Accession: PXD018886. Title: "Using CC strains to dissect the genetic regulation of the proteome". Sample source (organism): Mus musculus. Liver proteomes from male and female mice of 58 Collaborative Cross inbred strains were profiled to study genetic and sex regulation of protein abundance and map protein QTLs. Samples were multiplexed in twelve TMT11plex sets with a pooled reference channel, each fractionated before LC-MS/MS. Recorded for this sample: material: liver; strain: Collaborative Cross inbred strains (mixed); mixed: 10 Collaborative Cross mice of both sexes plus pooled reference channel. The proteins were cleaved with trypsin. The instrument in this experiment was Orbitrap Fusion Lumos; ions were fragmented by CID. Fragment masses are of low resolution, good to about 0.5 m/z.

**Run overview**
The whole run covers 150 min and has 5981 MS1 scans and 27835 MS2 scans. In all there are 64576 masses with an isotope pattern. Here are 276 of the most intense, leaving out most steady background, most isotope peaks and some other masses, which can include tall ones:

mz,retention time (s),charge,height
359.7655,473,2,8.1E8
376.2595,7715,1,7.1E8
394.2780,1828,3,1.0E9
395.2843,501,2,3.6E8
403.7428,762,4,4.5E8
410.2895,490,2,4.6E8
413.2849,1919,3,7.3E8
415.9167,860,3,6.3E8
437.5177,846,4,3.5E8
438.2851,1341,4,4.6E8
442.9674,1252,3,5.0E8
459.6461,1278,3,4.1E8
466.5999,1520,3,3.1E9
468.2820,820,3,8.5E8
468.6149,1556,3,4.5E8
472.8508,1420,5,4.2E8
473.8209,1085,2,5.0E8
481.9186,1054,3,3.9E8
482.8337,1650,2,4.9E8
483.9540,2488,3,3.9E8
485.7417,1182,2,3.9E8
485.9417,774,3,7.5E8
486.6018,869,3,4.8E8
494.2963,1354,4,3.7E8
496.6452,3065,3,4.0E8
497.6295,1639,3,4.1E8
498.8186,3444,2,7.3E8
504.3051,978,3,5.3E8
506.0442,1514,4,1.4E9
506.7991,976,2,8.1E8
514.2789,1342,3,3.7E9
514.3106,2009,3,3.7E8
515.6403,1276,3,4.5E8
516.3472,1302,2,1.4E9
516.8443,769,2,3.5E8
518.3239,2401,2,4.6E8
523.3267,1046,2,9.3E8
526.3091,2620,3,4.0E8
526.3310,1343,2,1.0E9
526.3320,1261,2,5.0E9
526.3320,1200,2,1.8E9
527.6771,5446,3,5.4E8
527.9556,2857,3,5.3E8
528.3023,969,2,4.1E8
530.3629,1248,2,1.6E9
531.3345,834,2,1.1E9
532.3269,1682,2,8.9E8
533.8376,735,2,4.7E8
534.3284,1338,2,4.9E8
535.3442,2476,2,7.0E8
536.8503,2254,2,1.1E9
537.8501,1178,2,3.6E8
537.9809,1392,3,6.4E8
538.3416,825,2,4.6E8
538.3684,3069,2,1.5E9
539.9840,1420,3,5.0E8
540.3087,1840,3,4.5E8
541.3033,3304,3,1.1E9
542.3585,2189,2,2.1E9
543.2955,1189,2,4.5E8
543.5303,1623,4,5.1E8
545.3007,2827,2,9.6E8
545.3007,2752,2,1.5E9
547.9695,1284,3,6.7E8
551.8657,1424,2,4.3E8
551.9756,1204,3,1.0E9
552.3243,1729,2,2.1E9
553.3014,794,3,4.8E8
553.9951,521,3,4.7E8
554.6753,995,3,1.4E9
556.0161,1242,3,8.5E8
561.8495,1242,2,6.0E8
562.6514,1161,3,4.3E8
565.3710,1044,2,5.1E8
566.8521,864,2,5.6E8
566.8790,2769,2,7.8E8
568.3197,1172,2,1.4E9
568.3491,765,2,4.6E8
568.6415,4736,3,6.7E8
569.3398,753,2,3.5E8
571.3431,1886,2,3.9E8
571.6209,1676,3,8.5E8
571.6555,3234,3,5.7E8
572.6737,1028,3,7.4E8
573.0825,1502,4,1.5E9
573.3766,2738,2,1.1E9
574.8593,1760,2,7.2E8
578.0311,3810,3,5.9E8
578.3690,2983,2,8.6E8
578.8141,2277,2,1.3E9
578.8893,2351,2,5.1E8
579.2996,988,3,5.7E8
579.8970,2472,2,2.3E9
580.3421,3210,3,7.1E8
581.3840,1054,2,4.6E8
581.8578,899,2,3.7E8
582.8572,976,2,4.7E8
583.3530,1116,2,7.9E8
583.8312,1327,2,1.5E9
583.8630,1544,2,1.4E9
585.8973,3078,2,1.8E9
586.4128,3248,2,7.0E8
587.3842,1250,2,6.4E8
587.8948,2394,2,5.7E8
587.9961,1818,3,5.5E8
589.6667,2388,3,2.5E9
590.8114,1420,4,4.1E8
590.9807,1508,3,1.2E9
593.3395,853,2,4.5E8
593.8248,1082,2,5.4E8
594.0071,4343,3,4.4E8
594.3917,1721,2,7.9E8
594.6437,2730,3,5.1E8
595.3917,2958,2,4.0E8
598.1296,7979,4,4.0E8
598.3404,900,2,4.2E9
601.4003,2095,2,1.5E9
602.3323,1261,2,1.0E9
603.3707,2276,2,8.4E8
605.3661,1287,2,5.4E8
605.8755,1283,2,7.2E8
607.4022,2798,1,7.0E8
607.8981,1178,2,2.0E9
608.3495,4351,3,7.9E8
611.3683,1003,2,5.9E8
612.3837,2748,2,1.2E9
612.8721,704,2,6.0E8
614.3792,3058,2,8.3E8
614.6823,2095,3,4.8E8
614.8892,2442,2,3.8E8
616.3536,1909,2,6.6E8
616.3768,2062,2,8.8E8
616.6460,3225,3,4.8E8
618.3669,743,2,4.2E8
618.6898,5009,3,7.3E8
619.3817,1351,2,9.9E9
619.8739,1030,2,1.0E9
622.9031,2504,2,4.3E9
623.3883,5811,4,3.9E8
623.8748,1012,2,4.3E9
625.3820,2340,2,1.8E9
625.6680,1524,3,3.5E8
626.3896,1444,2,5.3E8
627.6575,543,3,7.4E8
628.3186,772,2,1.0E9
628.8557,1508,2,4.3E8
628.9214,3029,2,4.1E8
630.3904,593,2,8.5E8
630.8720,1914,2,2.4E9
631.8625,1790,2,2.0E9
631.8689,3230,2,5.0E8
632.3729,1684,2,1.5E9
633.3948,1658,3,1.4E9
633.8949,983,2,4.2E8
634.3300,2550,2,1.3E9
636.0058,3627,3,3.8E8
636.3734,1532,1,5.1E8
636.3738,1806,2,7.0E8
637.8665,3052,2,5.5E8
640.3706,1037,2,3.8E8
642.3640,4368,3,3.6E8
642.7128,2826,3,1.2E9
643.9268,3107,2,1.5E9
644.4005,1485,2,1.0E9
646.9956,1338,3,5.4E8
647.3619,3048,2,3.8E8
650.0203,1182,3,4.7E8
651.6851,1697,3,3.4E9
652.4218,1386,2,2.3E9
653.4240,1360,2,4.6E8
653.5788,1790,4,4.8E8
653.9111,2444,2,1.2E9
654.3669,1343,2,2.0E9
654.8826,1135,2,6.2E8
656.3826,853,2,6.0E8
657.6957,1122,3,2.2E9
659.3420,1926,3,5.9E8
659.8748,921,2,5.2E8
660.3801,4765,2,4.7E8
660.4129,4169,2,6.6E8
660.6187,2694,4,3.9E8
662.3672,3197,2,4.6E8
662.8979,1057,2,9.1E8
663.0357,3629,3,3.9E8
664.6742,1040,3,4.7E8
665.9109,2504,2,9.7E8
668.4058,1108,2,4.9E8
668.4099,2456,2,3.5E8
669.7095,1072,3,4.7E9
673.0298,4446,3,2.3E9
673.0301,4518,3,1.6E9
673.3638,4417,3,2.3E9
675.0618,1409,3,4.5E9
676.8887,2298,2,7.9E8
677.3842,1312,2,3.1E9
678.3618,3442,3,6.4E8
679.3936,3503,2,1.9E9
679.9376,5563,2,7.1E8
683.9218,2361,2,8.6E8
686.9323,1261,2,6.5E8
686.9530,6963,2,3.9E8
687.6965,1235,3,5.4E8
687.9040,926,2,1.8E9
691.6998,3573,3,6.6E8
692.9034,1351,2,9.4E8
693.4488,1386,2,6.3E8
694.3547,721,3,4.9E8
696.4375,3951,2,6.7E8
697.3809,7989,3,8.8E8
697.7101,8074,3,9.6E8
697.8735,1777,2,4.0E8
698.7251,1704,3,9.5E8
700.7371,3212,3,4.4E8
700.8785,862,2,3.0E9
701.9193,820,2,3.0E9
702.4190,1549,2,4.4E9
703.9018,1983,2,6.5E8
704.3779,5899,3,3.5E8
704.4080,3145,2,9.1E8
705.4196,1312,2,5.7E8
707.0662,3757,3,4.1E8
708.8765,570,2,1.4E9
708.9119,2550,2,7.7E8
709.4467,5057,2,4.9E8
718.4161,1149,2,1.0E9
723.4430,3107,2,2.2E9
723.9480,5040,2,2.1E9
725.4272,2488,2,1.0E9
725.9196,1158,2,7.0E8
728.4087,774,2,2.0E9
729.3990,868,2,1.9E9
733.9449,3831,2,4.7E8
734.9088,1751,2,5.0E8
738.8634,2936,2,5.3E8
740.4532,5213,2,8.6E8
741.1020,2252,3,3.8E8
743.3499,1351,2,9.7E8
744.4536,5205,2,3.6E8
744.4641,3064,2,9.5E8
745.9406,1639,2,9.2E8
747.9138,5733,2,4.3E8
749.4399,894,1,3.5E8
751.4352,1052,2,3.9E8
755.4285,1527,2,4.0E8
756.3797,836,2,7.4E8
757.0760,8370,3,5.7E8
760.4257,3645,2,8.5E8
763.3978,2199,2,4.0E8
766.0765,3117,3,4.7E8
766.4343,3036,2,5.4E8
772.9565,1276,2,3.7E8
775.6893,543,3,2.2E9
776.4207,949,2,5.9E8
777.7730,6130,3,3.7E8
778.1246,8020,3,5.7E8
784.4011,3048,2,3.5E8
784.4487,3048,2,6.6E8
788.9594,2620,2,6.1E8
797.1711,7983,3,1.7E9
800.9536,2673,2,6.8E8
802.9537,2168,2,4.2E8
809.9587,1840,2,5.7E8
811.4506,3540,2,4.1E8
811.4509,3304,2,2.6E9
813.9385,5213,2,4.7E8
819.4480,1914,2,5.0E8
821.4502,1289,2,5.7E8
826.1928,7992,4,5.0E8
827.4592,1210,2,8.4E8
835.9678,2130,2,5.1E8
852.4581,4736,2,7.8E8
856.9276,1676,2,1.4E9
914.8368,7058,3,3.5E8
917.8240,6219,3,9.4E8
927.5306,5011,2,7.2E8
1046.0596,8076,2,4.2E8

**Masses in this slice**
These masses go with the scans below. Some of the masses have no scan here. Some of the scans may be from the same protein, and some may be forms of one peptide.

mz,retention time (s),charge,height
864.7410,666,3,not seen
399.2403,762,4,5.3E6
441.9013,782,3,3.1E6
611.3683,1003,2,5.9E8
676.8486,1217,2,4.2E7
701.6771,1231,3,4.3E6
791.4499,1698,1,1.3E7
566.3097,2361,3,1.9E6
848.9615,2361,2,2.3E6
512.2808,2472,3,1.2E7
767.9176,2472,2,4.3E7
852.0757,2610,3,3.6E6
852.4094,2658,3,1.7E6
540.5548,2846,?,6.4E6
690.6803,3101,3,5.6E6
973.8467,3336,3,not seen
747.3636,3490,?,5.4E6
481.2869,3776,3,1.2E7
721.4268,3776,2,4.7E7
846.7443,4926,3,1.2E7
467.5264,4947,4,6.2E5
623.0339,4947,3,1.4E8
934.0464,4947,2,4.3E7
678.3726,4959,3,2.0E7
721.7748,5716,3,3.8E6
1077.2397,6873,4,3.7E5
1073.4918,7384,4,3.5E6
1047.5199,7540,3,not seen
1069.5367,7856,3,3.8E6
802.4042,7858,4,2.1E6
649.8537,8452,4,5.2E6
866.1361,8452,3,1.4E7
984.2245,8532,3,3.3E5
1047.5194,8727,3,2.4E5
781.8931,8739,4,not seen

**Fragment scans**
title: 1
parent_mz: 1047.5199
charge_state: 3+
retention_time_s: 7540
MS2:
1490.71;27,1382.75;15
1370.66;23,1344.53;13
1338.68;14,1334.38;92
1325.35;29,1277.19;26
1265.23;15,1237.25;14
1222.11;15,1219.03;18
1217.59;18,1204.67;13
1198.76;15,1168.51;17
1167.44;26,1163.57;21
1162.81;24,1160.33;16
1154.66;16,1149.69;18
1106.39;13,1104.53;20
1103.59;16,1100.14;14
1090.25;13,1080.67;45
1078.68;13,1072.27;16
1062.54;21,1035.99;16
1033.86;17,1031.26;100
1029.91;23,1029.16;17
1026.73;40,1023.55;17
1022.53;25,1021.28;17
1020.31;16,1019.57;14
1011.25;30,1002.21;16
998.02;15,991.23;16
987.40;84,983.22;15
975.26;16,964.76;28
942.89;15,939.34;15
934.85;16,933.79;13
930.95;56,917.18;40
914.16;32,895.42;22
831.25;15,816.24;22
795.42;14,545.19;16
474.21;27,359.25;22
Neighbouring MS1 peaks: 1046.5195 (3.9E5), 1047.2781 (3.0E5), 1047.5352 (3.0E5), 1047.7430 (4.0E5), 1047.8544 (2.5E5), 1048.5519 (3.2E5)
Ion assignments:
- 359.25: y3
- 545.19: y5
- 816.24: y8
- 917.18: y9
- 1080.67: y10
- 1167.44: y11
- 1011.25: y21 2+
- 1062.54: b8
- 1490.71: b14
- 795.42: b15 2+
- 930.95: b18 2+
- 987.40: b19 2+
- 1031.26: b20 2+
- 1103.59: b21-H2O 2+
- 1382.75: b27-H2O 2+
- 474.21: y4 or b2
- 1334.38: b26 2+ or y28 2+
- 1168.51: y11 M+1
Putative peptide: [TMT6plex]-MLLGM[Oxidation]EAAGSAGGVVEAAISYTGDVADPSR
Conf.: 50%
Other candidates: [TMT6plex]-M[Oxidation]LLGMEAAGSAGGVVEAAISYTGDVADPSR [40%]
From: Pyruvate carboxylase, mitochondrial (Pc, Q05920)

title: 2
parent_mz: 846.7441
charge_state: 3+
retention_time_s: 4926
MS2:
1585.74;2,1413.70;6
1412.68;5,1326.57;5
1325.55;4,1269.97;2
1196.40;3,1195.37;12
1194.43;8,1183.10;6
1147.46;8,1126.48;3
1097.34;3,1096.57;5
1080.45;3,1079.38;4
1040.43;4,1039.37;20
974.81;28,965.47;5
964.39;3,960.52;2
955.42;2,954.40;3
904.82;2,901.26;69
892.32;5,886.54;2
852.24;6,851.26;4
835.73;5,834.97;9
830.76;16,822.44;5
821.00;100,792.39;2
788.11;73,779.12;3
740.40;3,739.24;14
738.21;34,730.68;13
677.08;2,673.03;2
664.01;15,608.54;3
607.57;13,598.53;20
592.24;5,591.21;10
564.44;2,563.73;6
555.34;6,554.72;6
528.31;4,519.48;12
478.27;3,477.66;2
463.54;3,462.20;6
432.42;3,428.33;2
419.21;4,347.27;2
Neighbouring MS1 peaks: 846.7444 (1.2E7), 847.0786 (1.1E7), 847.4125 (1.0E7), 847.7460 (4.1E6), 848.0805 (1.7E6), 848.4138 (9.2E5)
Ion assignments:
- 347.27: y3
- 462.20: y4
- 591.21: y5
- 738.21: y6
- 851.26: y7
- 964.39: y8
- 1079.38: y9
- 1194.43: y10
- 1325.55: y11
- 1412.68: y12
- 428.33: b6 2+
- 954.40: b7
- 477.66: b7 2+
- 528.31: b8 2+
- 1126.48: b9
- 563.73: b9 2+
- 607.57: b10 2+
- 673.03: b11 2+
- 730.68: b12 2+
- 788.11: b13 2+
- 901.26: b15 2+
- 974.81: b16 2+
- 1039.37: b17 2+
- 1096.57: b18 2+
- 519.48: b8-H2O 2+
- 598.53: b10-H2O 2+
- 1326.57: b11-H2O
- 592.24: y5 M+1
- 739.24: y6 M+1
- 955.42: b7 M+1
- 1080.45: y9 M+1
Putative peptide: [TMT6plex]-HAGISC[Carbamidomethyl]VTASMDDILFEDTAR
Conf.: 99%
From: Acetyl-coenzyme A thioesterase (Acot12, Q9DBK0)

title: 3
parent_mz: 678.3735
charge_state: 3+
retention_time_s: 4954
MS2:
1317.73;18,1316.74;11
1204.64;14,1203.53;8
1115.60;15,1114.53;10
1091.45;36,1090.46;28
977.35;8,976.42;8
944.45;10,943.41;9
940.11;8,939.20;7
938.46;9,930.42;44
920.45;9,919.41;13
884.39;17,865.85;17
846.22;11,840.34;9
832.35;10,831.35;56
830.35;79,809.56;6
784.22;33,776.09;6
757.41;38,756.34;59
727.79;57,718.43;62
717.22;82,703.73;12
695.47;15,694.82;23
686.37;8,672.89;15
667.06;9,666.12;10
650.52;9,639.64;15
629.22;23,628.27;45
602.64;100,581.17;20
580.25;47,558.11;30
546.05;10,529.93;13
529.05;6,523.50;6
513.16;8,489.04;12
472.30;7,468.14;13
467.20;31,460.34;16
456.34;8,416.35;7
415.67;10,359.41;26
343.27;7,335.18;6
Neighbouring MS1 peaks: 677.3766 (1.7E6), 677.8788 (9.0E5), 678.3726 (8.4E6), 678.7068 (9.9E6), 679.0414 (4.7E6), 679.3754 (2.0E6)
Ion assignments:
- 467.20: y3
- 580.25: y4
- 717.22: y5
- 830.35: y6
- 415.67: y6 2+
- 943.41: y7
- 472.30: y7 2+
- 529.05: y8 2+
- 1114.53: y9
- 639.64: y10 2+
- 703.73: y11 2+
- 846.22: y14 2+
- 343.27: b1
- 456.34: b2
- 513.16: b3
- 628.27: b4
- 756.34: b5
- 919.41: b6
- 460.34: b6 2+
- 976.42: b7
- 1090.46: b8
- 546.05: b8 2+
- 1203.53: b9
- 602.64: b9 2+
- 1316.74: b10
- 727.79: b11 2+
- 784.22: b12 2+
- 865.85: b13 2+
- 930.42: b14 2+
- 468.14: y3 M+1
- 581.17: y4 M+1
- 629.22: b4 M+1
- 757.41: b5 M+1
- 920.45: b6 M+1
Putative peptide: [TMT6plex]-ILGDQYGNILHLYER
Conf.: 99%
From: Pyruvate carboxylase, mitochondrial (Pc, Q05920)

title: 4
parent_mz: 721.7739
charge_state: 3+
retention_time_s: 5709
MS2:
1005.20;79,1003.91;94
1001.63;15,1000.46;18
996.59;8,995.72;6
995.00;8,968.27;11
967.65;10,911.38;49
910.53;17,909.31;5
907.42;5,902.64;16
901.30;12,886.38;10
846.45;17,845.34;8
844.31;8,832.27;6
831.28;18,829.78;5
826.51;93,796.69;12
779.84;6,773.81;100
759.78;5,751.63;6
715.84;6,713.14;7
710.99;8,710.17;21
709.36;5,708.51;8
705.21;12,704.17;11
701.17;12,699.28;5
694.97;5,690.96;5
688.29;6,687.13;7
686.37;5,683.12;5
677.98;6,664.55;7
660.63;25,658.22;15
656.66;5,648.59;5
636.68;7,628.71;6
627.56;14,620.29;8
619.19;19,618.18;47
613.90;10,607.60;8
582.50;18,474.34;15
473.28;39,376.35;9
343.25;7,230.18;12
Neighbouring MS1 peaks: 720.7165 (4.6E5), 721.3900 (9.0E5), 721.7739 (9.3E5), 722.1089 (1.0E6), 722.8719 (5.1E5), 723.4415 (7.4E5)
Ion assignments:
- 473.28: y2
- 910.53: y6
- 582.50: y8 2+
- 660.63: y10 2+
- 773.81: y12 2+
- 831.28: y13 2+
- 911.38: y14 2+
- 618.18: b3
- 844.31: b5
- 901.30: b6
- 1000.46: b7
- 627.56: b9 2+
- 796.69: b12 2+
- 846.45: b13 2+
- 474.34: y2 M+1
- 619.19: b3 M+1
Putative peptide: [TMT6plex]-LC[Carbamidomethyl]DLLGVPRPQLVPK[TMT6plex]
Conf.: 99%
From: Tubulin-specific chaperone D (Tbcd, Q8BYA0)

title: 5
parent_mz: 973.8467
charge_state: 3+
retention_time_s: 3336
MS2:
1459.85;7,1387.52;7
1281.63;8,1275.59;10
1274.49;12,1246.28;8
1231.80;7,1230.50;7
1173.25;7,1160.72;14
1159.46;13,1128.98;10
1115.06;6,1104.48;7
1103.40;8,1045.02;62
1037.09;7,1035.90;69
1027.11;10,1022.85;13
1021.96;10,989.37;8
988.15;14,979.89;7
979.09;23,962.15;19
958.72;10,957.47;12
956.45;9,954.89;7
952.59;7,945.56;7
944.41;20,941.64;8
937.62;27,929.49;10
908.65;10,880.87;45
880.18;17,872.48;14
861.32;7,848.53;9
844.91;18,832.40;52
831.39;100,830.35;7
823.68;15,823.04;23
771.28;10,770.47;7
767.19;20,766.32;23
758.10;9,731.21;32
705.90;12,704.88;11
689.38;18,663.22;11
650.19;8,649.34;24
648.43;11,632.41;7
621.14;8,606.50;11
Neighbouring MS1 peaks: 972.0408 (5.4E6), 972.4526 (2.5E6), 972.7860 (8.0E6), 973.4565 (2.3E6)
Ion assignments: nothing assigned
Putative peptide: no confident match

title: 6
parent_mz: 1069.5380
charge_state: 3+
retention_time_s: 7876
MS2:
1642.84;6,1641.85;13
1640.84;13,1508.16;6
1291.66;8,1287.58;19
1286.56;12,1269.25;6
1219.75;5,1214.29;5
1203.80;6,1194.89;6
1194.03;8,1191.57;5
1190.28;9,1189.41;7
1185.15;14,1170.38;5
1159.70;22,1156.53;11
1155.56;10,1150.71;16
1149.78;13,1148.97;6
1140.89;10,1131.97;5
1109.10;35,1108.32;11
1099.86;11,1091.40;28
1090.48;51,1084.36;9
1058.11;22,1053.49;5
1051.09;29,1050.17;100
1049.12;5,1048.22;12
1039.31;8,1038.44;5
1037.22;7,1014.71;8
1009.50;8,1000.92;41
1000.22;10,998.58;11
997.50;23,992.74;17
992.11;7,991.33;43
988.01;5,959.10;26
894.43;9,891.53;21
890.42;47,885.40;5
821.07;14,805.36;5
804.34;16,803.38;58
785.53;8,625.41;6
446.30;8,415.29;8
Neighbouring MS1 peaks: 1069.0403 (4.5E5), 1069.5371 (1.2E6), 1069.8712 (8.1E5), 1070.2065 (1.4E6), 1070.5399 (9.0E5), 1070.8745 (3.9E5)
Ion assignments:
- 446.30: y4
- 803.38: y7
- 890.42: y8
- 991.33: y9
- 1090.48: y10
- 1291.66: y21 2+
- 415.29: b2
- 625.41: b4
- 997.50: b7
- 1155.56: b9
- 1286.56: b10
- 1640.84: b11
- 821.07: b11 2+
- 894.43: b12 2+
- 959.10: b13 2+
- 1009.50: b14 2+
- 1108.32: b16 2+
- 885.40: b12-H2O 2+
- 1050.17: b15-H2O 2+
- 1000.92: b14-H2O 2+ or b14-NH3 2+
- 804.34: y7 M+1
- 891.53: y8 M+1
- 998.58: b7 M+1
- 1091.40: y10 M+1
- 1641.85: b11 M+1
Putative peptide: [TMT6plex]-GQPLC[Carbamidomethyl]VLSAMK[Biotin]M[Oxidation]ETVVTSPMEGTIR
Conf.: 85%
From: Pyruvate carboxylase, mitochondrial (Pc, Q05920)

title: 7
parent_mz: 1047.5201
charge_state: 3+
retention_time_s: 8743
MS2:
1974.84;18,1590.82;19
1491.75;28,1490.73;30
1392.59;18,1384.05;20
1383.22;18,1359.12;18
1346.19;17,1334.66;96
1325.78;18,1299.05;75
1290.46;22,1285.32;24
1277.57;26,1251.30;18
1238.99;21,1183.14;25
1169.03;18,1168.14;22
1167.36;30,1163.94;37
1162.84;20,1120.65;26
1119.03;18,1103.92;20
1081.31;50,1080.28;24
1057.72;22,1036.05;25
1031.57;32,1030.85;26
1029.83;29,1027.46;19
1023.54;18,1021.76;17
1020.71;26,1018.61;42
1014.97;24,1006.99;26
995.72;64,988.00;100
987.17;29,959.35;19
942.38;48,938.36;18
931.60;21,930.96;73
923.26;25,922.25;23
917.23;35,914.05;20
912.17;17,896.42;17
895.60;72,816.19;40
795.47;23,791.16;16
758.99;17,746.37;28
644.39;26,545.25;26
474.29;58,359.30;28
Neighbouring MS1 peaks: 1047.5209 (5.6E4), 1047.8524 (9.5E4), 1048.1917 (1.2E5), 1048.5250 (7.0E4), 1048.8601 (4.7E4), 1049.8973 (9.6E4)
Ion assignments:
- 359.30: y3
- 545.25: y5
- 816.19: y8
- 917.23: y9
- 1080.28: y10
- 1167.36: y11
- 1490.73: b14
- 795.47: b15 2+
- 895.60: b17 2+
- 930.96: b18 2+
- 988.00: b19 2+
- 1299.05: b25 2+
- 922.25: b18-H2O 2+
- 474.29: y4 or b2
- 644.39: y6 or b4
- 1277.57: b11 or y27 2+
- 1491.75: b14 M+1
Putative peptide: [TMT6plex]-MLLGM[Oxidation]EAAGSAGGVVEAAISYTGDVADPSR
Conf.: 55%
Other candidates: [TMT6plex]-M[Oxidation]LLGMEAAGSAGGVVEAAISYTGDVADPSR [35%]
From: Pyruvate carboxylase, mitochondrial (Pc, Q05920)

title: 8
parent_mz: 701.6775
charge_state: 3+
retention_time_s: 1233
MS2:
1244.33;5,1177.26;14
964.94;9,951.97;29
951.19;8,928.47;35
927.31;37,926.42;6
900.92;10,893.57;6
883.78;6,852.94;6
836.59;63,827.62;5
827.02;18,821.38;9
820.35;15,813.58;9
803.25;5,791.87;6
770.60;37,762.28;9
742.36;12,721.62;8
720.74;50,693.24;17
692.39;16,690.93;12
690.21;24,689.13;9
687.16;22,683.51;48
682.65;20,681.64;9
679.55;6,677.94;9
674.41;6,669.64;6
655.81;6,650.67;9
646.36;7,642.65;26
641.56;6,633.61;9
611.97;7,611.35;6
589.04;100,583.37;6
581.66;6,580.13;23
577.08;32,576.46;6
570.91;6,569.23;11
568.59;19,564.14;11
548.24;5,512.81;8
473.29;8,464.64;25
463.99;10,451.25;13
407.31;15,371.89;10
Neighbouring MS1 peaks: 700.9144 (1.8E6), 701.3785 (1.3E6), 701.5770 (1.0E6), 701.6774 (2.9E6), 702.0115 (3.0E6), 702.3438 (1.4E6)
Ion assignments:
- 451.25: y3
- 564.14: y4
- 692.39: y5
- 820.35: y6
- 589.04: y9 2+
- 681.64: y11 2+
- 611.35: b3
- 742.36: b4
- 371.89: b4 2+
- 813.58: b5
- 407.31: b5 2+
- 927.31: b6
- 512.81: b7 2+
- 577.08: b8 2+
- 642.65: b9 2+
- 770.60: b11 2+
- 827.02: b12 2+
- 900.92: b13 2+
- 964.94: b14 2+
- 674.41: y5-H2O
- 583.37: a3
- 821.38: y6 M+1
Putative peptide: [TMT6plex]-HMIMANPQMQQLM[Oxidation]ER
Conf.: 99%
From: Ubiquilin-4 (Ubqln4, Q99NB8)

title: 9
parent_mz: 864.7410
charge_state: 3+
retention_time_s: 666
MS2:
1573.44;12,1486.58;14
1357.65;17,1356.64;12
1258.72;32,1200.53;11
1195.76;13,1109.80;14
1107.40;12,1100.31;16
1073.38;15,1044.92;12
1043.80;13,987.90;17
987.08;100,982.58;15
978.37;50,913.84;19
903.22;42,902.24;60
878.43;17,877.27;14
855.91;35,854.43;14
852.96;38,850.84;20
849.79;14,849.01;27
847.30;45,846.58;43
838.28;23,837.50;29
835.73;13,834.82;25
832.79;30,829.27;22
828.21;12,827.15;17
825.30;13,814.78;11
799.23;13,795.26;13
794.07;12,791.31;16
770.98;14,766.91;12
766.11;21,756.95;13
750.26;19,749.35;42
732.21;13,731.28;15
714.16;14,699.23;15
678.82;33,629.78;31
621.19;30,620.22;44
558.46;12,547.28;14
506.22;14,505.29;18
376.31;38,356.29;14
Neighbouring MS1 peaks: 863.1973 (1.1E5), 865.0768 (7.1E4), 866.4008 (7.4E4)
Ion assignments:
- 376.31: y1
- 505.29: y2
- 620.22: y3
- 749.35: y4
- 877.27: y5
- 978.37: y6
- 1107.40: y7
- 547.28: b3
- 902.24: b6
- 629.78: b9 2+
- 1356.64: b10
- 678.82: b10 2+
- 987.08: b15 2+
- 731.28: y4-H2O
- 750.26: y4 M+1
- 903.22: b6 M+1
Putative peptide: [TMT6plex]-TESPEEPEEVEETQEDEK[TMT6plex]
Conf.: 99%
From: Inositol 1,4,5-triphosphate receptor associated 1 (Irag1, Q9WUX5)

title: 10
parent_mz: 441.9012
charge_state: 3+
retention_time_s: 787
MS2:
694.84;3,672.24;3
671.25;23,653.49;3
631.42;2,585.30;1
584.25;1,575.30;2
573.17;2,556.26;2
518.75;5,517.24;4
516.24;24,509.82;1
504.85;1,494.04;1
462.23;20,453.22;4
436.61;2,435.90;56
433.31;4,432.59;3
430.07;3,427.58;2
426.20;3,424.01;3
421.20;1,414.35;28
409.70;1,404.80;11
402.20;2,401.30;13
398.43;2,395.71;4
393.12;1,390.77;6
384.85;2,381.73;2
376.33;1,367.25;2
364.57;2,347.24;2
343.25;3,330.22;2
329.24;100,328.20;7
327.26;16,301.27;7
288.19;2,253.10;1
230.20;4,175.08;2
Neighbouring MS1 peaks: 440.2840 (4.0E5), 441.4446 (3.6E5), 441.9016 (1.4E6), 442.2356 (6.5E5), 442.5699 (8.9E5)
Ion assignments:
- 175.08: y1
- 288.19: y2
- 401.30: y3
- 516.24: y4
- 327.26: y5 2+
- 556.26: b2
- 671.25: b3
- 404.80: b4 2+
- 462.23: b5 2+
- 518.75: b6 2+
- 435.90: precursor-H2O 3+
- 402.20: y3 M+1
- 517.24: y4 M+1
- 672.24: b3 M+1
Putative peptide: [TMT6plex]-YYDHDLLR
Conf.: 99%
From: Solute carrier organic anion transporter family member 2B1 (Slco2b1, Q8BXB6)

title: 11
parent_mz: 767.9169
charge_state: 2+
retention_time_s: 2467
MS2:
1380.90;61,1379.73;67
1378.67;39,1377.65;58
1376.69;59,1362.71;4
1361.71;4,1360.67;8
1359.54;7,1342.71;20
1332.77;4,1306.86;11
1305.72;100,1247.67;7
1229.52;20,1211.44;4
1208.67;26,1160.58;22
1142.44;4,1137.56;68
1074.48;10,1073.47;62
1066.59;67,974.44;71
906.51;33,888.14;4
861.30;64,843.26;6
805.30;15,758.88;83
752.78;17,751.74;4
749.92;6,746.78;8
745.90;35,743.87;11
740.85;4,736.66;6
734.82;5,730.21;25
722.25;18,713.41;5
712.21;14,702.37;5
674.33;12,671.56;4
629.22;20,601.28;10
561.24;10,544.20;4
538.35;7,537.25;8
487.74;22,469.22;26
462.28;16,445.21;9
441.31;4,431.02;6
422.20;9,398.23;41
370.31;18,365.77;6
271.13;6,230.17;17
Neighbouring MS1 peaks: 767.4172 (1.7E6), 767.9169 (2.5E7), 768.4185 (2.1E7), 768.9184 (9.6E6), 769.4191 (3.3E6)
Ion assignments:
- 462.28: y4
- 561.24: y5
- 674.33: y6
- 805.30: y7
- 906.51: y8
- 1066.59: y9
- 1137.56: y10
- 1208.67: y11
- 398.23: b2
- 469.22: b3
- 629.22: b4
- 730.21: b5
- 861.30: b6
- 974.44: b7
- 1073.47: b8
- 1160.58: b9
- 1247.67: b10
- 1360.67: b11
- 271.13: y2-NH3
- 445.21: y4-NH3
- 544.20: y5-NH3
- 712.21: b5-H2O
- 843.26: b6-H2O
- 1142.44: b9-H2O
- 1229.52: b10-H2O
- 1342.71: b11-H2O
- 370.31: a2
- 441.31: a3
- 601.28: a4
- 702.37: a5
- 1332.77: a11
- 758.88: precursor-H2O 2+
- 713.41: b5-H2O M+1
- 1074.48: b8 M+1
- 1361.71: b11 M+1
Putative peptide: [TMT6plex]-PAAC[Carbamidomethyl]TMLVSSLR
Conf.: 99%
From: Pyruvate carboxylase, mitochondrial (Pc, Q05920)

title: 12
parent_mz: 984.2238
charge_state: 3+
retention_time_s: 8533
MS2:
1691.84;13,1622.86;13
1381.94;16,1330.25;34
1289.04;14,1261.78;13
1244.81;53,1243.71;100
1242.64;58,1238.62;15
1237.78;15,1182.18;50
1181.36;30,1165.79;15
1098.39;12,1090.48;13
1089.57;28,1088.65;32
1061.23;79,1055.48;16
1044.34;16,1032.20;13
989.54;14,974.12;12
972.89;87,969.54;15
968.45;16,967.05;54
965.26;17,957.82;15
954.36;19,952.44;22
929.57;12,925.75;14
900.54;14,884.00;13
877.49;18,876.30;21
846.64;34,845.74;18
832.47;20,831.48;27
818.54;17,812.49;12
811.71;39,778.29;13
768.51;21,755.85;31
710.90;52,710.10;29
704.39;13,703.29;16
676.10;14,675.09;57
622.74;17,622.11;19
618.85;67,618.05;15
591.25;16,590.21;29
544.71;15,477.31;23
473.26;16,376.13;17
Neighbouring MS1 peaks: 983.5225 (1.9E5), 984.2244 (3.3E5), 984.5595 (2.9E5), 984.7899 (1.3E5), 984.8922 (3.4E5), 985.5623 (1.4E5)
Ion assignments:
- 376.13: y1
- 477.31: y2
- 590.21: y3
- 703.29: y4
- 831.48: y5
- 1242.64: y9
- 622.11: y9 2+
- 876.30: b6
- 989.54: b7
- 1088.65: b8
- 675.09: b10 2+
- 710.90: b11 2+
- 811.71: b13 2+
- 1181.36: b20 2+
- 1237.78: b21 2+
- 1089.57: b8 M+1
Putative peptide: [TMT6plex]-LAAYEVLVM[Oxidation]LADSSPSNLQIITK[TMT6plex]
Conf.: 99%
From: Ubiquitin carboxyl-terminal hydrolase 24 (Usp24, B1AY13)

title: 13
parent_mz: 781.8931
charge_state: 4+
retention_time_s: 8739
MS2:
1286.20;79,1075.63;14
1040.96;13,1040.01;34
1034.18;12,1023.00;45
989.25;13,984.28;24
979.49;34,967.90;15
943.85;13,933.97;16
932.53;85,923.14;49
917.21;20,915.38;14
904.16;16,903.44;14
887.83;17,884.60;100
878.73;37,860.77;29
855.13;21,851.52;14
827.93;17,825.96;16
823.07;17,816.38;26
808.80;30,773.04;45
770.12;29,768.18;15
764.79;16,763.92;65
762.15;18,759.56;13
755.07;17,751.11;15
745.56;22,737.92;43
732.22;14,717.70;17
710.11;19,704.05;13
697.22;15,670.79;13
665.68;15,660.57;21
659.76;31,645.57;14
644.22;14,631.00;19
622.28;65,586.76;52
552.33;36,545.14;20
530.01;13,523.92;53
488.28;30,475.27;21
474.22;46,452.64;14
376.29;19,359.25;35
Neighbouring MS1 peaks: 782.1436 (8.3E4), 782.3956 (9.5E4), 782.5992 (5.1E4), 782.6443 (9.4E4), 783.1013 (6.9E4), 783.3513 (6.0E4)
Ion assignments:
- 359.25: y3
- 545.14: y5
- 759.56: y7
- 816.38: y8
- 825.96: y16 2+
- 904.16: y18 2+
- 932.53: y19 2+
- 967.90: y20 2+
- 1040.01: y22 2+
- 887.83: b17 2+
- 923.14: b18 2+
- 979.49: b19 2+
- 1023.00: b20 2+
- 878.73: b17-H2O 2+
- 474.22: y4 or b2
- 644.22: y6 or b4
- 1075.63: y23 2+ or a9
Putative peptide: [TMT6plex]-MLLGMEAAGSAGGVVEAAISYTGDVADPSR
Conf.: 90%
From: Pyruvate carboxylase, mitochondrial (Pc, Q05920)

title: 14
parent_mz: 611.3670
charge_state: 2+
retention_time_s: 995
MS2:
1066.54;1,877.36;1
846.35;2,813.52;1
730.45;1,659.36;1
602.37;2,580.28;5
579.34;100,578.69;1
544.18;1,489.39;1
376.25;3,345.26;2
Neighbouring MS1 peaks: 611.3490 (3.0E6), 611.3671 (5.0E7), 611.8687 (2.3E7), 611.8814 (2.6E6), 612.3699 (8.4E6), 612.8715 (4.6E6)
Ion assignments:
- 376.25: y1
- 489.39: y2
- 846.35: b6
Putative peptide: [TMT6plex]-DM[Oxidation]AGLLK[TMT6plex]
Conf.: 90%
From: Pyruvate carboxylase, mitochondrial (Pc, Q05920)

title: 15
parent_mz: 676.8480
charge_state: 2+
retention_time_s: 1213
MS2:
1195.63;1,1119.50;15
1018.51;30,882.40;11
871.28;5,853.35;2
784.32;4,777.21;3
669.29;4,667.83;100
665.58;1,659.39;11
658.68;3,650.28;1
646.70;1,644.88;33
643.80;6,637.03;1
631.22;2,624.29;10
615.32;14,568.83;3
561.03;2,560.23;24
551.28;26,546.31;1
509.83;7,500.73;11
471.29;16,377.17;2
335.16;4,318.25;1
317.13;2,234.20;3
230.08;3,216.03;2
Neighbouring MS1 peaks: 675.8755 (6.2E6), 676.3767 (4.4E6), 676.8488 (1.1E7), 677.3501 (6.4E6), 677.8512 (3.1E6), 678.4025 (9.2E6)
Ion assignments:
- 234.20: y2
- 335.16: y3
- 882.40: y8
- 471.29: b2
- 669.29: b4
- 784.32: b5
- 871.28: b6
- 1018.51: b7
- 1119.50: b8
- 551.28: b3-NH3
- 853.35: b6-H2O
- 667.83: precursor-H2O 2+
Putative peptide: [TMT6plex]-LQPTDSFTQS
Conf.: 99%
From: Phenazine biosynthesis-like domain-containing protein 1 (Pbld1, Q9DCG6)

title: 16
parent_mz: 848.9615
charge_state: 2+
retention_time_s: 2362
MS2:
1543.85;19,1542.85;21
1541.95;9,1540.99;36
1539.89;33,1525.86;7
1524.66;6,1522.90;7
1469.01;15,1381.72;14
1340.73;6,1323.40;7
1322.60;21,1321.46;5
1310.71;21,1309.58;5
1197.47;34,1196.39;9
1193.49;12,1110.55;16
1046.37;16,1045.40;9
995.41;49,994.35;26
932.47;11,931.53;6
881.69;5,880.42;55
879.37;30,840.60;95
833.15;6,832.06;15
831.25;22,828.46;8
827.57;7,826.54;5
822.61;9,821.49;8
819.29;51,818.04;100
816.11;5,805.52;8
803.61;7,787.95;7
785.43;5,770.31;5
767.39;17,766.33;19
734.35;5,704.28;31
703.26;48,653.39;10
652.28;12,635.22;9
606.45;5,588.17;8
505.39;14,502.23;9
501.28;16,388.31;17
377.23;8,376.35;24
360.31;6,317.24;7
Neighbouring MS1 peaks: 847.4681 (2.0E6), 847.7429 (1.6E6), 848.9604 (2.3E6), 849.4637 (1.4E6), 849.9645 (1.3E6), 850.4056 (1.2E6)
Ion assignments:
- 376.35: y1
- 505.39: y2
- 652.28: y3
- 766.33: y4
- 879.37: y5
- 994.35: y6
- 1196.39: y8
- 1309.58: y9
- 317.24: b1
- 388.31: b2
- 501.28: b3
- 588.17: b4
- 703.26: b5
- 818.04: b6
- 931.53: b7
- 1045.40: b8
- 1321.46: b10
- 635.22: y3-NH3
- 360.31: a2
- 377.23: y1 M+1
Putative peptide: [TMT6plex]-SALSDDINFEK[TMT6plex]
Conf.: 99%
From: Serum response factor-binding protein 1 (Srfbp1, Q9CZ91)

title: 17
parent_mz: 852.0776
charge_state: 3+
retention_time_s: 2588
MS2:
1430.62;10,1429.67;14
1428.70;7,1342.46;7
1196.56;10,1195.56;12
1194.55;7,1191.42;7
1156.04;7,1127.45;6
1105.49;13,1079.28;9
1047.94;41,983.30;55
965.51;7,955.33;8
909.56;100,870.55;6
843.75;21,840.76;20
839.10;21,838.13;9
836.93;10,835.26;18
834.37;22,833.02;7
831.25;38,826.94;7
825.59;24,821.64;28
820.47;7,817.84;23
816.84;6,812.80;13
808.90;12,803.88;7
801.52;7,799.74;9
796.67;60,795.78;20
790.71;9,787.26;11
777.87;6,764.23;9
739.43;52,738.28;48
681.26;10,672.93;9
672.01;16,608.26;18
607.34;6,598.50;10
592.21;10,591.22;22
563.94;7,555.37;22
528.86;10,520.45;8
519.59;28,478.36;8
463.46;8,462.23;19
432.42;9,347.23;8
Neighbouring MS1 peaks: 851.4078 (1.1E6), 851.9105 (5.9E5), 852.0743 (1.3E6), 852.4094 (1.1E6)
Relative to scan 2, the neutral mass is about 16.00 Da heavier. The peaks in common include scan 2's b9 2+, b10 2+, y3, y4, y5, y6, y9 and y10. Shifted by that mass, divided by the ion's charge: that scan's b11 2+ to 681.26, b13 2+ to 795.78, y12 to 1428.70.
Ion assignments:
- 347.23: y3
- 462.23: y4
- 591.22: y5
- 738.28: y6
- 1079.28: y9
- 1194.55: y10
- 1428.70: y12
- 608.26: b4
- 563.94: b9 2+
- 607.34: b10 2+
- 681.26: b11 2+
- 795.78: b13 2+
- 834.37: y7-NH3
- 1195.56: b10-H2O
- 1342.46: b11-H2O
- 592.21: y5 M+1
- 1196.56: b10-H2O M+1
Putative peptide: [TMT6plex]-HAGISC[Carbamidomethyl]VTASM[Oxidation]DDILFEDTAR
Conf.: 99%
From: Acetyl-coenzyme A thioesterase (Acot12, Q9DBK0)

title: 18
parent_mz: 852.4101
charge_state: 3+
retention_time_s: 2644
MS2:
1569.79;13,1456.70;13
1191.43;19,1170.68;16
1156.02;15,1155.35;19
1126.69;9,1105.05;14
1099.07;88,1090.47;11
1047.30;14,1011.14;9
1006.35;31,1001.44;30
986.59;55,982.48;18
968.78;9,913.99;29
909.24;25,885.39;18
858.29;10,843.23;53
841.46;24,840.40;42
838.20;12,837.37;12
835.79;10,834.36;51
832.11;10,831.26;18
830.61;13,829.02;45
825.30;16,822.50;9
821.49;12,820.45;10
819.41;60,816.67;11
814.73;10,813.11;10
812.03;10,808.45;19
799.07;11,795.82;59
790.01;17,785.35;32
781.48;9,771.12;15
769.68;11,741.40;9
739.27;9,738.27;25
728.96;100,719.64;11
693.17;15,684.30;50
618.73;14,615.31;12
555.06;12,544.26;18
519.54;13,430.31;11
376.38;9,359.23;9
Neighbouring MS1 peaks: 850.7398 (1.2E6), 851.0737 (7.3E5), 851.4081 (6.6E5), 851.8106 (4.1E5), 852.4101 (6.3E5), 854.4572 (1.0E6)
Ion assignments:
- 738.27: y6
- 1126.69: b9
- 795.82: b13 2+
- 909.24: b15 2+
- 982.48: b16 2+
- 1047.30: b17 2+
- 1155.35: b19 2+
- 834.36: y7-NH3
- 837.37: b6-H2O
- 739.27: y6 M+1
Putative peptide: [TMT6plex]-HAGISC[Carbamidomethyl]VTASM[Oxidation]DDILFEDTAR as its M+1 isotope
Conf.: 30%
From: Acetyl-coenzyme A thioesterase (Acot12, Q9DBK0), if the peptide is right

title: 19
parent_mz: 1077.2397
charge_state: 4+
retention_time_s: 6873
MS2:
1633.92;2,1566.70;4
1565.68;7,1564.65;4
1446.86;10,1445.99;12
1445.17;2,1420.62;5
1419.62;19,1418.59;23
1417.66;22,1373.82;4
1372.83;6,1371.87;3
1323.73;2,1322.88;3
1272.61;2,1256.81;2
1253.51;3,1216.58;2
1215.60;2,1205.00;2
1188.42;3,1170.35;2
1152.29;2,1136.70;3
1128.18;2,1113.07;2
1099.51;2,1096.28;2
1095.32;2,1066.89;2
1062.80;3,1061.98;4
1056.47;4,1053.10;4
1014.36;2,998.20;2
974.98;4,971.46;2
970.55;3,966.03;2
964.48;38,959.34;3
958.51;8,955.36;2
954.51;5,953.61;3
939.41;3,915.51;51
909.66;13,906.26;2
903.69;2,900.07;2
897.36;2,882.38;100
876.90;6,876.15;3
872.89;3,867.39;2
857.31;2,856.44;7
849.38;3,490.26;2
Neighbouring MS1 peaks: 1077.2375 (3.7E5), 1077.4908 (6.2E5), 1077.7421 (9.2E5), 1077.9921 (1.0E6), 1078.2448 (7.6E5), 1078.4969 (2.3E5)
Ion assignments:
- 1095.32: y10
- 1417.66: y13
- 1564.65: y14
- 1215.60: b19 2+
- 1272.61: b20 2+
- 1371.87: b22 2+
- 1445.17: b23 2+
- 1445.99: y25-H2O 2+ or y25-NH3 2+
- 1418.59: y13 M+1
Putative peptide: [TMT6plex]-ESLVAGC[Carbamidomethyl]ELPLHQENSEM[Oxidation]C[Carbamidomethyl]NVVFPPQPESDNSGGWF
Conf.: 90%
From: Microsomal triglyceride transfer protein large subunit (Mttp, O08601)

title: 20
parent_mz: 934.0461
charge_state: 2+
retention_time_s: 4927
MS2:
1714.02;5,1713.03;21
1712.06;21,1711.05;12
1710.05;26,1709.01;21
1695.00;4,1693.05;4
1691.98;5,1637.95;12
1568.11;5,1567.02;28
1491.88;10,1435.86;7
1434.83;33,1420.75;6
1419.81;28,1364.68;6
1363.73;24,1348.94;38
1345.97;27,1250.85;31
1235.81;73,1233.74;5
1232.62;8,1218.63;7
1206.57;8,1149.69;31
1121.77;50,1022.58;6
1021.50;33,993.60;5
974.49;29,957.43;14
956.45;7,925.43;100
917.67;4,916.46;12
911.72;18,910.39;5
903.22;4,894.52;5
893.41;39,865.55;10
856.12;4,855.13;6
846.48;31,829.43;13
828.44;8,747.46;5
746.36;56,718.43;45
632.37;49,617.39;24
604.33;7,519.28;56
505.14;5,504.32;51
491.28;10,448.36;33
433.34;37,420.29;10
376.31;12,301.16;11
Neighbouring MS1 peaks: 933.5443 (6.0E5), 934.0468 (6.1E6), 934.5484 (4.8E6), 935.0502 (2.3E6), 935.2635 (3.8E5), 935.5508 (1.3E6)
Ion assignments:
- 376.31: y1
- 433.34: y2
- 504.32: y3
- 617.39: y4
- 718.43: y5
- 846.48: y6
- 974.49: y7
- 1121.77: y8
- 1235.81: y9
- 1348.94: y10
- 1419.81: y11
- 1567.02: y12
- 301.16: b1
- 448.36: b2
- 519.28: b3
- 632.37: b4
- 746.36: b5
- 893.41: b6
- 1021.50: b7
- 1149.69: b8
- 1250.85: b9
- 1363.73: b10
- 1434.83: b11
- 1491.88: b12
- 828.44: y6-H2O
- 829.43: y6-NH3
- 956.45: y7-H2O
- 957.43: y7-NH3
- 1218.63: y9-NH3
- 1232.62: b9-H2O
- 420.29: a2
- 491.28: a3
- 604.33: a4
- 865.55: a6
- 993.60: a7
- 925.43: precursor-H2O 2+
- 505.14: y3 M+1
- 747.46: b5 M+1
- 894.52: b6 M+1
- 1022.58: b7 M+1
- 1364.68: b10 M+1
- 1420.75: y11 M+1
- 1435.86: b11 M+1
- 1568.11: y12 M+1
Putative peptide: [TMT6plex]-AFALNFQQTIAGK[TMT6plex]
Conf.: 99%
From: Microsomal triglyceride transfer protein large subunit (Mttp, O08601)

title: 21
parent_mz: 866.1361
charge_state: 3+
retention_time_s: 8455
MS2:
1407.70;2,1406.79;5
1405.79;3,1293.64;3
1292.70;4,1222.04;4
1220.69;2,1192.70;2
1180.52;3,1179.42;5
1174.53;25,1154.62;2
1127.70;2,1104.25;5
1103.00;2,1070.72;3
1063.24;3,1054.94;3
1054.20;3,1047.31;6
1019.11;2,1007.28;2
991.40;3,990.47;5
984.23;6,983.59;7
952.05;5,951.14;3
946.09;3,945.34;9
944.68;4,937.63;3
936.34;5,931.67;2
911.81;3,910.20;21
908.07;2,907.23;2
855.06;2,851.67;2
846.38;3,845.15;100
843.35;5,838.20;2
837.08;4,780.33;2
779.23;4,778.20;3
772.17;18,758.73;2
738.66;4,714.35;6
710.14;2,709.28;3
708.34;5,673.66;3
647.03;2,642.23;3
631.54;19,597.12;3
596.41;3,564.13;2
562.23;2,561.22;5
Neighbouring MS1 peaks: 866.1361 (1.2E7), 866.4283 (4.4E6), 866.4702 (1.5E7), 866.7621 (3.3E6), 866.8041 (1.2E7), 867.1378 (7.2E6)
Ion assignments:
- 631.54: y4
- 778.20: y5
- 936.34: b6
- 1179.42: b8
- 1292.70: b9
- 1405.79: b10
- 772.17: b11 2+
- 845.15: b12 2+
- 910.20: b13 2+
- 983.59: b14 2+
- 1174.53: y8-NH3
- 1180.52: b8 M+1
- 1293.64: b9 M+1
Putative peptide: [TMT6plex]-YMLTVVQDILHFEM[Oxidation]PASK[TMT6plex]
Conf.: 99%
From: Microsomal triglyceride transfer protein large subunit (Mttp, O08601)

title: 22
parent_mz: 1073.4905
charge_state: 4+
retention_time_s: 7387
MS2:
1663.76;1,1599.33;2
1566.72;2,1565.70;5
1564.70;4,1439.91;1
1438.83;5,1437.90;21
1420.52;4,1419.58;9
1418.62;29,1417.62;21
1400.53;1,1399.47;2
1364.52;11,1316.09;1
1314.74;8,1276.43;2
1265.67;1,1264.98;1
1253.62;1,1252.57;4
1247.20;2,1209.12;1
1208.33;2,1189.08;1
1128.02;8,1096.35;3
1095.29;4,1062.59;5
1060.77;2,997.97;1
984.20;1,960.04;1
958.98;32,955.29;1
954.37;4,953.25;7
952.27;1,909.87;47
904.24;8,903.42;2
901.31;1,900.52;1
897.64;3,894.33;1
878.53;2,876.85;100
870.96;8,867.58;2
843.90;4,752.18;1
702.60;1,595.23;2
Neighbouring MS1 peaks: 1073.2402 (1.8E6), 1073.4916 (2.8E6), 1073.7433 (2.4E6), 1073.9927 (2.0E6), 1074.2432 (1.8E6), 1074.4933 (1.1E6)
Ion assignments:
- 1095.29: y10
- 1417.62: y13
- 1564.70: y14
- 897.64: b14 2+
- 1062.59: b17 2+
- 1128.02: b18 2+
- 1314.74: b21 2+
- 1364.52: b22 2+
- 1437.90: b23 2+
- 1096.35: y10 M+1
- 1565.70: y14 M+1
Putative peptide: [TMT6plex]-ESLVAGC[Carbamidomethyl]ELPLHQ[Deamidated]ENSEMC[Carbamidomethyl]NVVFPPQPESDNSGGWF
Conf.: 35%
Other candidates: [TMT6plex]-ESLVAGC[Carbamidomethyl]ELPLHQEN[Deamidated]SEMC[Carbamidomethyl]NVVFPPQPESDNSGGWF [20%]; [TMT6plex]-ESLVAGC[Carbamidomethyl]ELPLHQENSEMC[Carbamidomethyl]NVVFPPQPESDNSGGWF as its M+1 isotope [5%]
From: Microsomal triglyceride transfer protein large subunit (Mttp, O08601), if the peptide is right

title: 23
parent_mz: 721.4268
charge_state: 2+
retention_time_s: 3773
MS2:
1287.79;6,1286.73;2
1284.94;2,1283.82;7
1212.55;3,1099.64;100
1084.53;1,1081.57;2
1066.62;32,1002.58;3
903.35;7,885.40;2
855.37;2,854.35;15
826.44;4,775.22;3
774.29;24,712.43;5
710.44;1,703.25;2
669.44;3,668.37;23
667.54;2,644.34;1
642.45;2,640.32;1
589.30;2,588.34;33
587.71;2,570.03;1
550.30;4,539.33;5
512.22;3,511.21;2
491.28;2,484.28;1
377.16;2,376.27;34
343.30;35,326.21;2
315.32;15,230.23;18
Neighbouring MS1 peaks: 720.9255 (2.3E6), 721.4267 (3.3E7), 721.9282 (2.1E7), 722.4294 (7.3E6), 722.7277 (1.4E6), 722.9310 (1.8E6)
Ion assignments:
- 376.27: y1
- 491.28: y2
- 588.34: y3
- 774.29: y4
- 903.35: y5
- 1002.58: y6
- 1099.64: y7
- 550.30: y7 2+
- 343.30: b1
- 539.33: b3
- 668.37: b4
- 854.35: b5
- 1066.62: b7
- 1081.57: y7-H2O
- 315.32: a1
- 826.44: a5
- 712.43: precursor-H2O 2+
- 377.16: y1 M+1
- 589.30: y3 M+1
- 669.44: b4 M+1
- 775.22: y4 M+1
- 855.37: b5 M+1
Putative peptide: [TMT6plex]-LPVEWPDK[TMT6plex]
Conf.: 99%
From: Prostaglandin reductase 1 (Ptgr1, Q91YR9)

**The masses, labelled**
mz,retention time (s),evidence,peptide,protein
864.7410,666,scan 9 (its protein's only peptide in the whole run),[TMT6plex]-TESPEEPEEVEETQEDEK[TMT6plex],Irag1 (rests on one peptide)
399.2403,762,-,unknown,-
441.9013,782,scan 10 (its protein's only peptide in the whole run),[TMT6plex]-YYDHDLLR,Slco2b1 (rests on one peptide)
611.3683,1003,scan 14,[TMT6plex]-DM[Oxidation]AGLLK[TMT6plex],Pc
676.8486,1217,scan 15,[TMT6plex]-LQPTDSFTQS,Pbld1
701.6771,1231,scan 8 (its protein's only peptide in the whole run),[TMT6plex]-HMIMANPQMQQLM[Oxidation]ER,Ubqln4 (rests on one peptide)
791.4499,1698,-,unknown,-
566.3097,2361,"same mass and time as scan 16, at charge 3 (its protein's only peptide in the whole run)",[TMT6plex]-SALSDDINFEK[TMT6plex],Srfbp1 (rests on one peptide)
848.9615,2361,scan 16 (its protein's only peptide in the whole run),[TMT6plex]-SALSDDINFEK[TMT6plex],Srfbp1 (rests on one peptide)
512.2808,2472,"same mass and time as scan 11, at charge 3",[TMT6plex]-PAAC[Carbamidomethyl]TMLVSSLR,Pc
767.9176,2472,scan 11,[TMT6plex]-PAAC[Carbamidomethyl]TMLVSSLR,Pc
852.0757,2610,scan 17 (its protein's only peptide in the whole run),[TMT6plex]-HAGISC[Carbamidomethyl]VTASM[Oxidation]DDILFEDTAR,Acot12 (rests on one peptide)
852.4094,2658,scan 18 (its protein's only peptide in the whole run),[TMT6plex]-HAGISC[Carbamidomethyl]VTASM[Oxidation]DDILFEDTAR as its M+1 isotope (only a guess),"Acot12, if the peptide is right (rests on one peptide)"
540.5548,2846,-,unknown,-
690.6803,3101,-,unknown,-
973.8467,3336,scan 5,unknown,-
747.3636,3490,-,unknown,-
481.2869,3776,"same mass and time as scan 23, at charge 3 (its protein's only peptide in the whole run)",[TMT6plex]-LPVEWPDK[TMT6plex],Ptgr1 (rests on one peptide)
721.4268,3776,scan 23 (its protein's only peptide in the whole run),[TMT6plex]-LPVEWPDK[TMT6plex],Ptgr1 (rests on one peptide)
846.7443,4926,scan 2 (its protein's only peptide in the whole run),[TMT6plex]-HAGISC[Carbamidomethyl]VTASMDDILFEDTAR,Acot12 (rests on one peptide)
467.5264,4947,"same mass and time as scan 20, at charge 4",[TMT6plex]-AFALNFQQTIAGK[TMT6plex],Mttp
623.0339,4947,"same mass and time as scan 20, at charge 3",[TMT6plex]-AFALNFQQTIAGK[TMT6plex],Mttp
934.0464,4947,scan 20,[TMT6plex]-AFALNFQQTIAGK[TMT6plex],Mttp
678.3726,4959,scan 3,[TMT6plex]-ILGDQYGNILHLYER,Pc
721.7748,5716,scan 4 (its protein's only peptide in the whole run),[TMT6plex]-LC[Carbamidomethyl]DLLGVPRPQLVPK[TMT6plex],Tbcd (rests on one peptide)
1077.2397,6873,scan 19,[TMT6plex]-ESLVAGC[Carbamidomethyl]ELPLHQENSEM[Oxidation]C[Carbamidomethyl]NVVFPPQPESDNSGGWF,Mttp
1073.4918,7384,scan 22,[TMT6plex]-ESLVAGC[Carbamidomethyl]ELPLHQ[Deamidated]ENSEMC[Carbamidomethyl]NVVFPPQPESDNSGGWF (only a guess),"Mttp, if the peptide is right"
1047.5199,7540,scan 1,[TMT6plex]-MLLGM[Oxidation]EAAGSAGGVVEAAISYTGDVADPSR (site uncertain),Pc
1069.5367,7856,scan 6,[TMT6plex]-GQPLC[Carbamidomethyl]VLSAMK[Biotin]M[Oxidation]ETVVTSPMEGTIR,Pc
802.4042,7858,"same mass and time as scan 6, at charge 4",[TMT6plex]-GQPLC[Carbamidomethyl]VLSAMK[Biotin]M[Oxidation]ETVVTSPMEGTIR,Pc
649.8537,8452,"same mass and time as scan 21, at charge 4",[TMT6plex]-YMLTVVQDILHFEM[Oxidation]PASK[TMT6plex],Mttp
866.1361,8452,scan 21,[TMT6plex]-YMLTVVQDILHFEM[Oxidation]PASK[TMT6plex],Mttp
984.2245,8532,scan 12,[TMT6plex]-LAAYEVLVM[Oxidation]LADSSPSNLQIITK[TMT6plex],Usp24
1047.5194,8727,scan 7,[TMT6plex]-MLLGM[Oxidation]EAAGSAGGVVEAAISYTGDVADPSR (site uncertain),Pc
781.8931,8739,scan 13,[TMT6plex]-MLLGMEAAGSAGGVVEAAISYTGDVADPSR,Pc

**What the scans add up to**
- Scans 1, 3, 6, 7, 11, 13 and 14: 5 peptides of Pyruvate carboxylase, mitochondrial (Pc, Q05920). These scans cover residues 249-263, 686-715, 742-760 and 1134-1158 of its 1178 residues.
- Scans 19, 20 and 21: 3 peptides of Microsomal triglyceride transfer protein large subunit (Mttp, O08601). These scans cover residues 237-249, 573-590 and 859-894 of its 894 residues. Scan 22 may belong here too.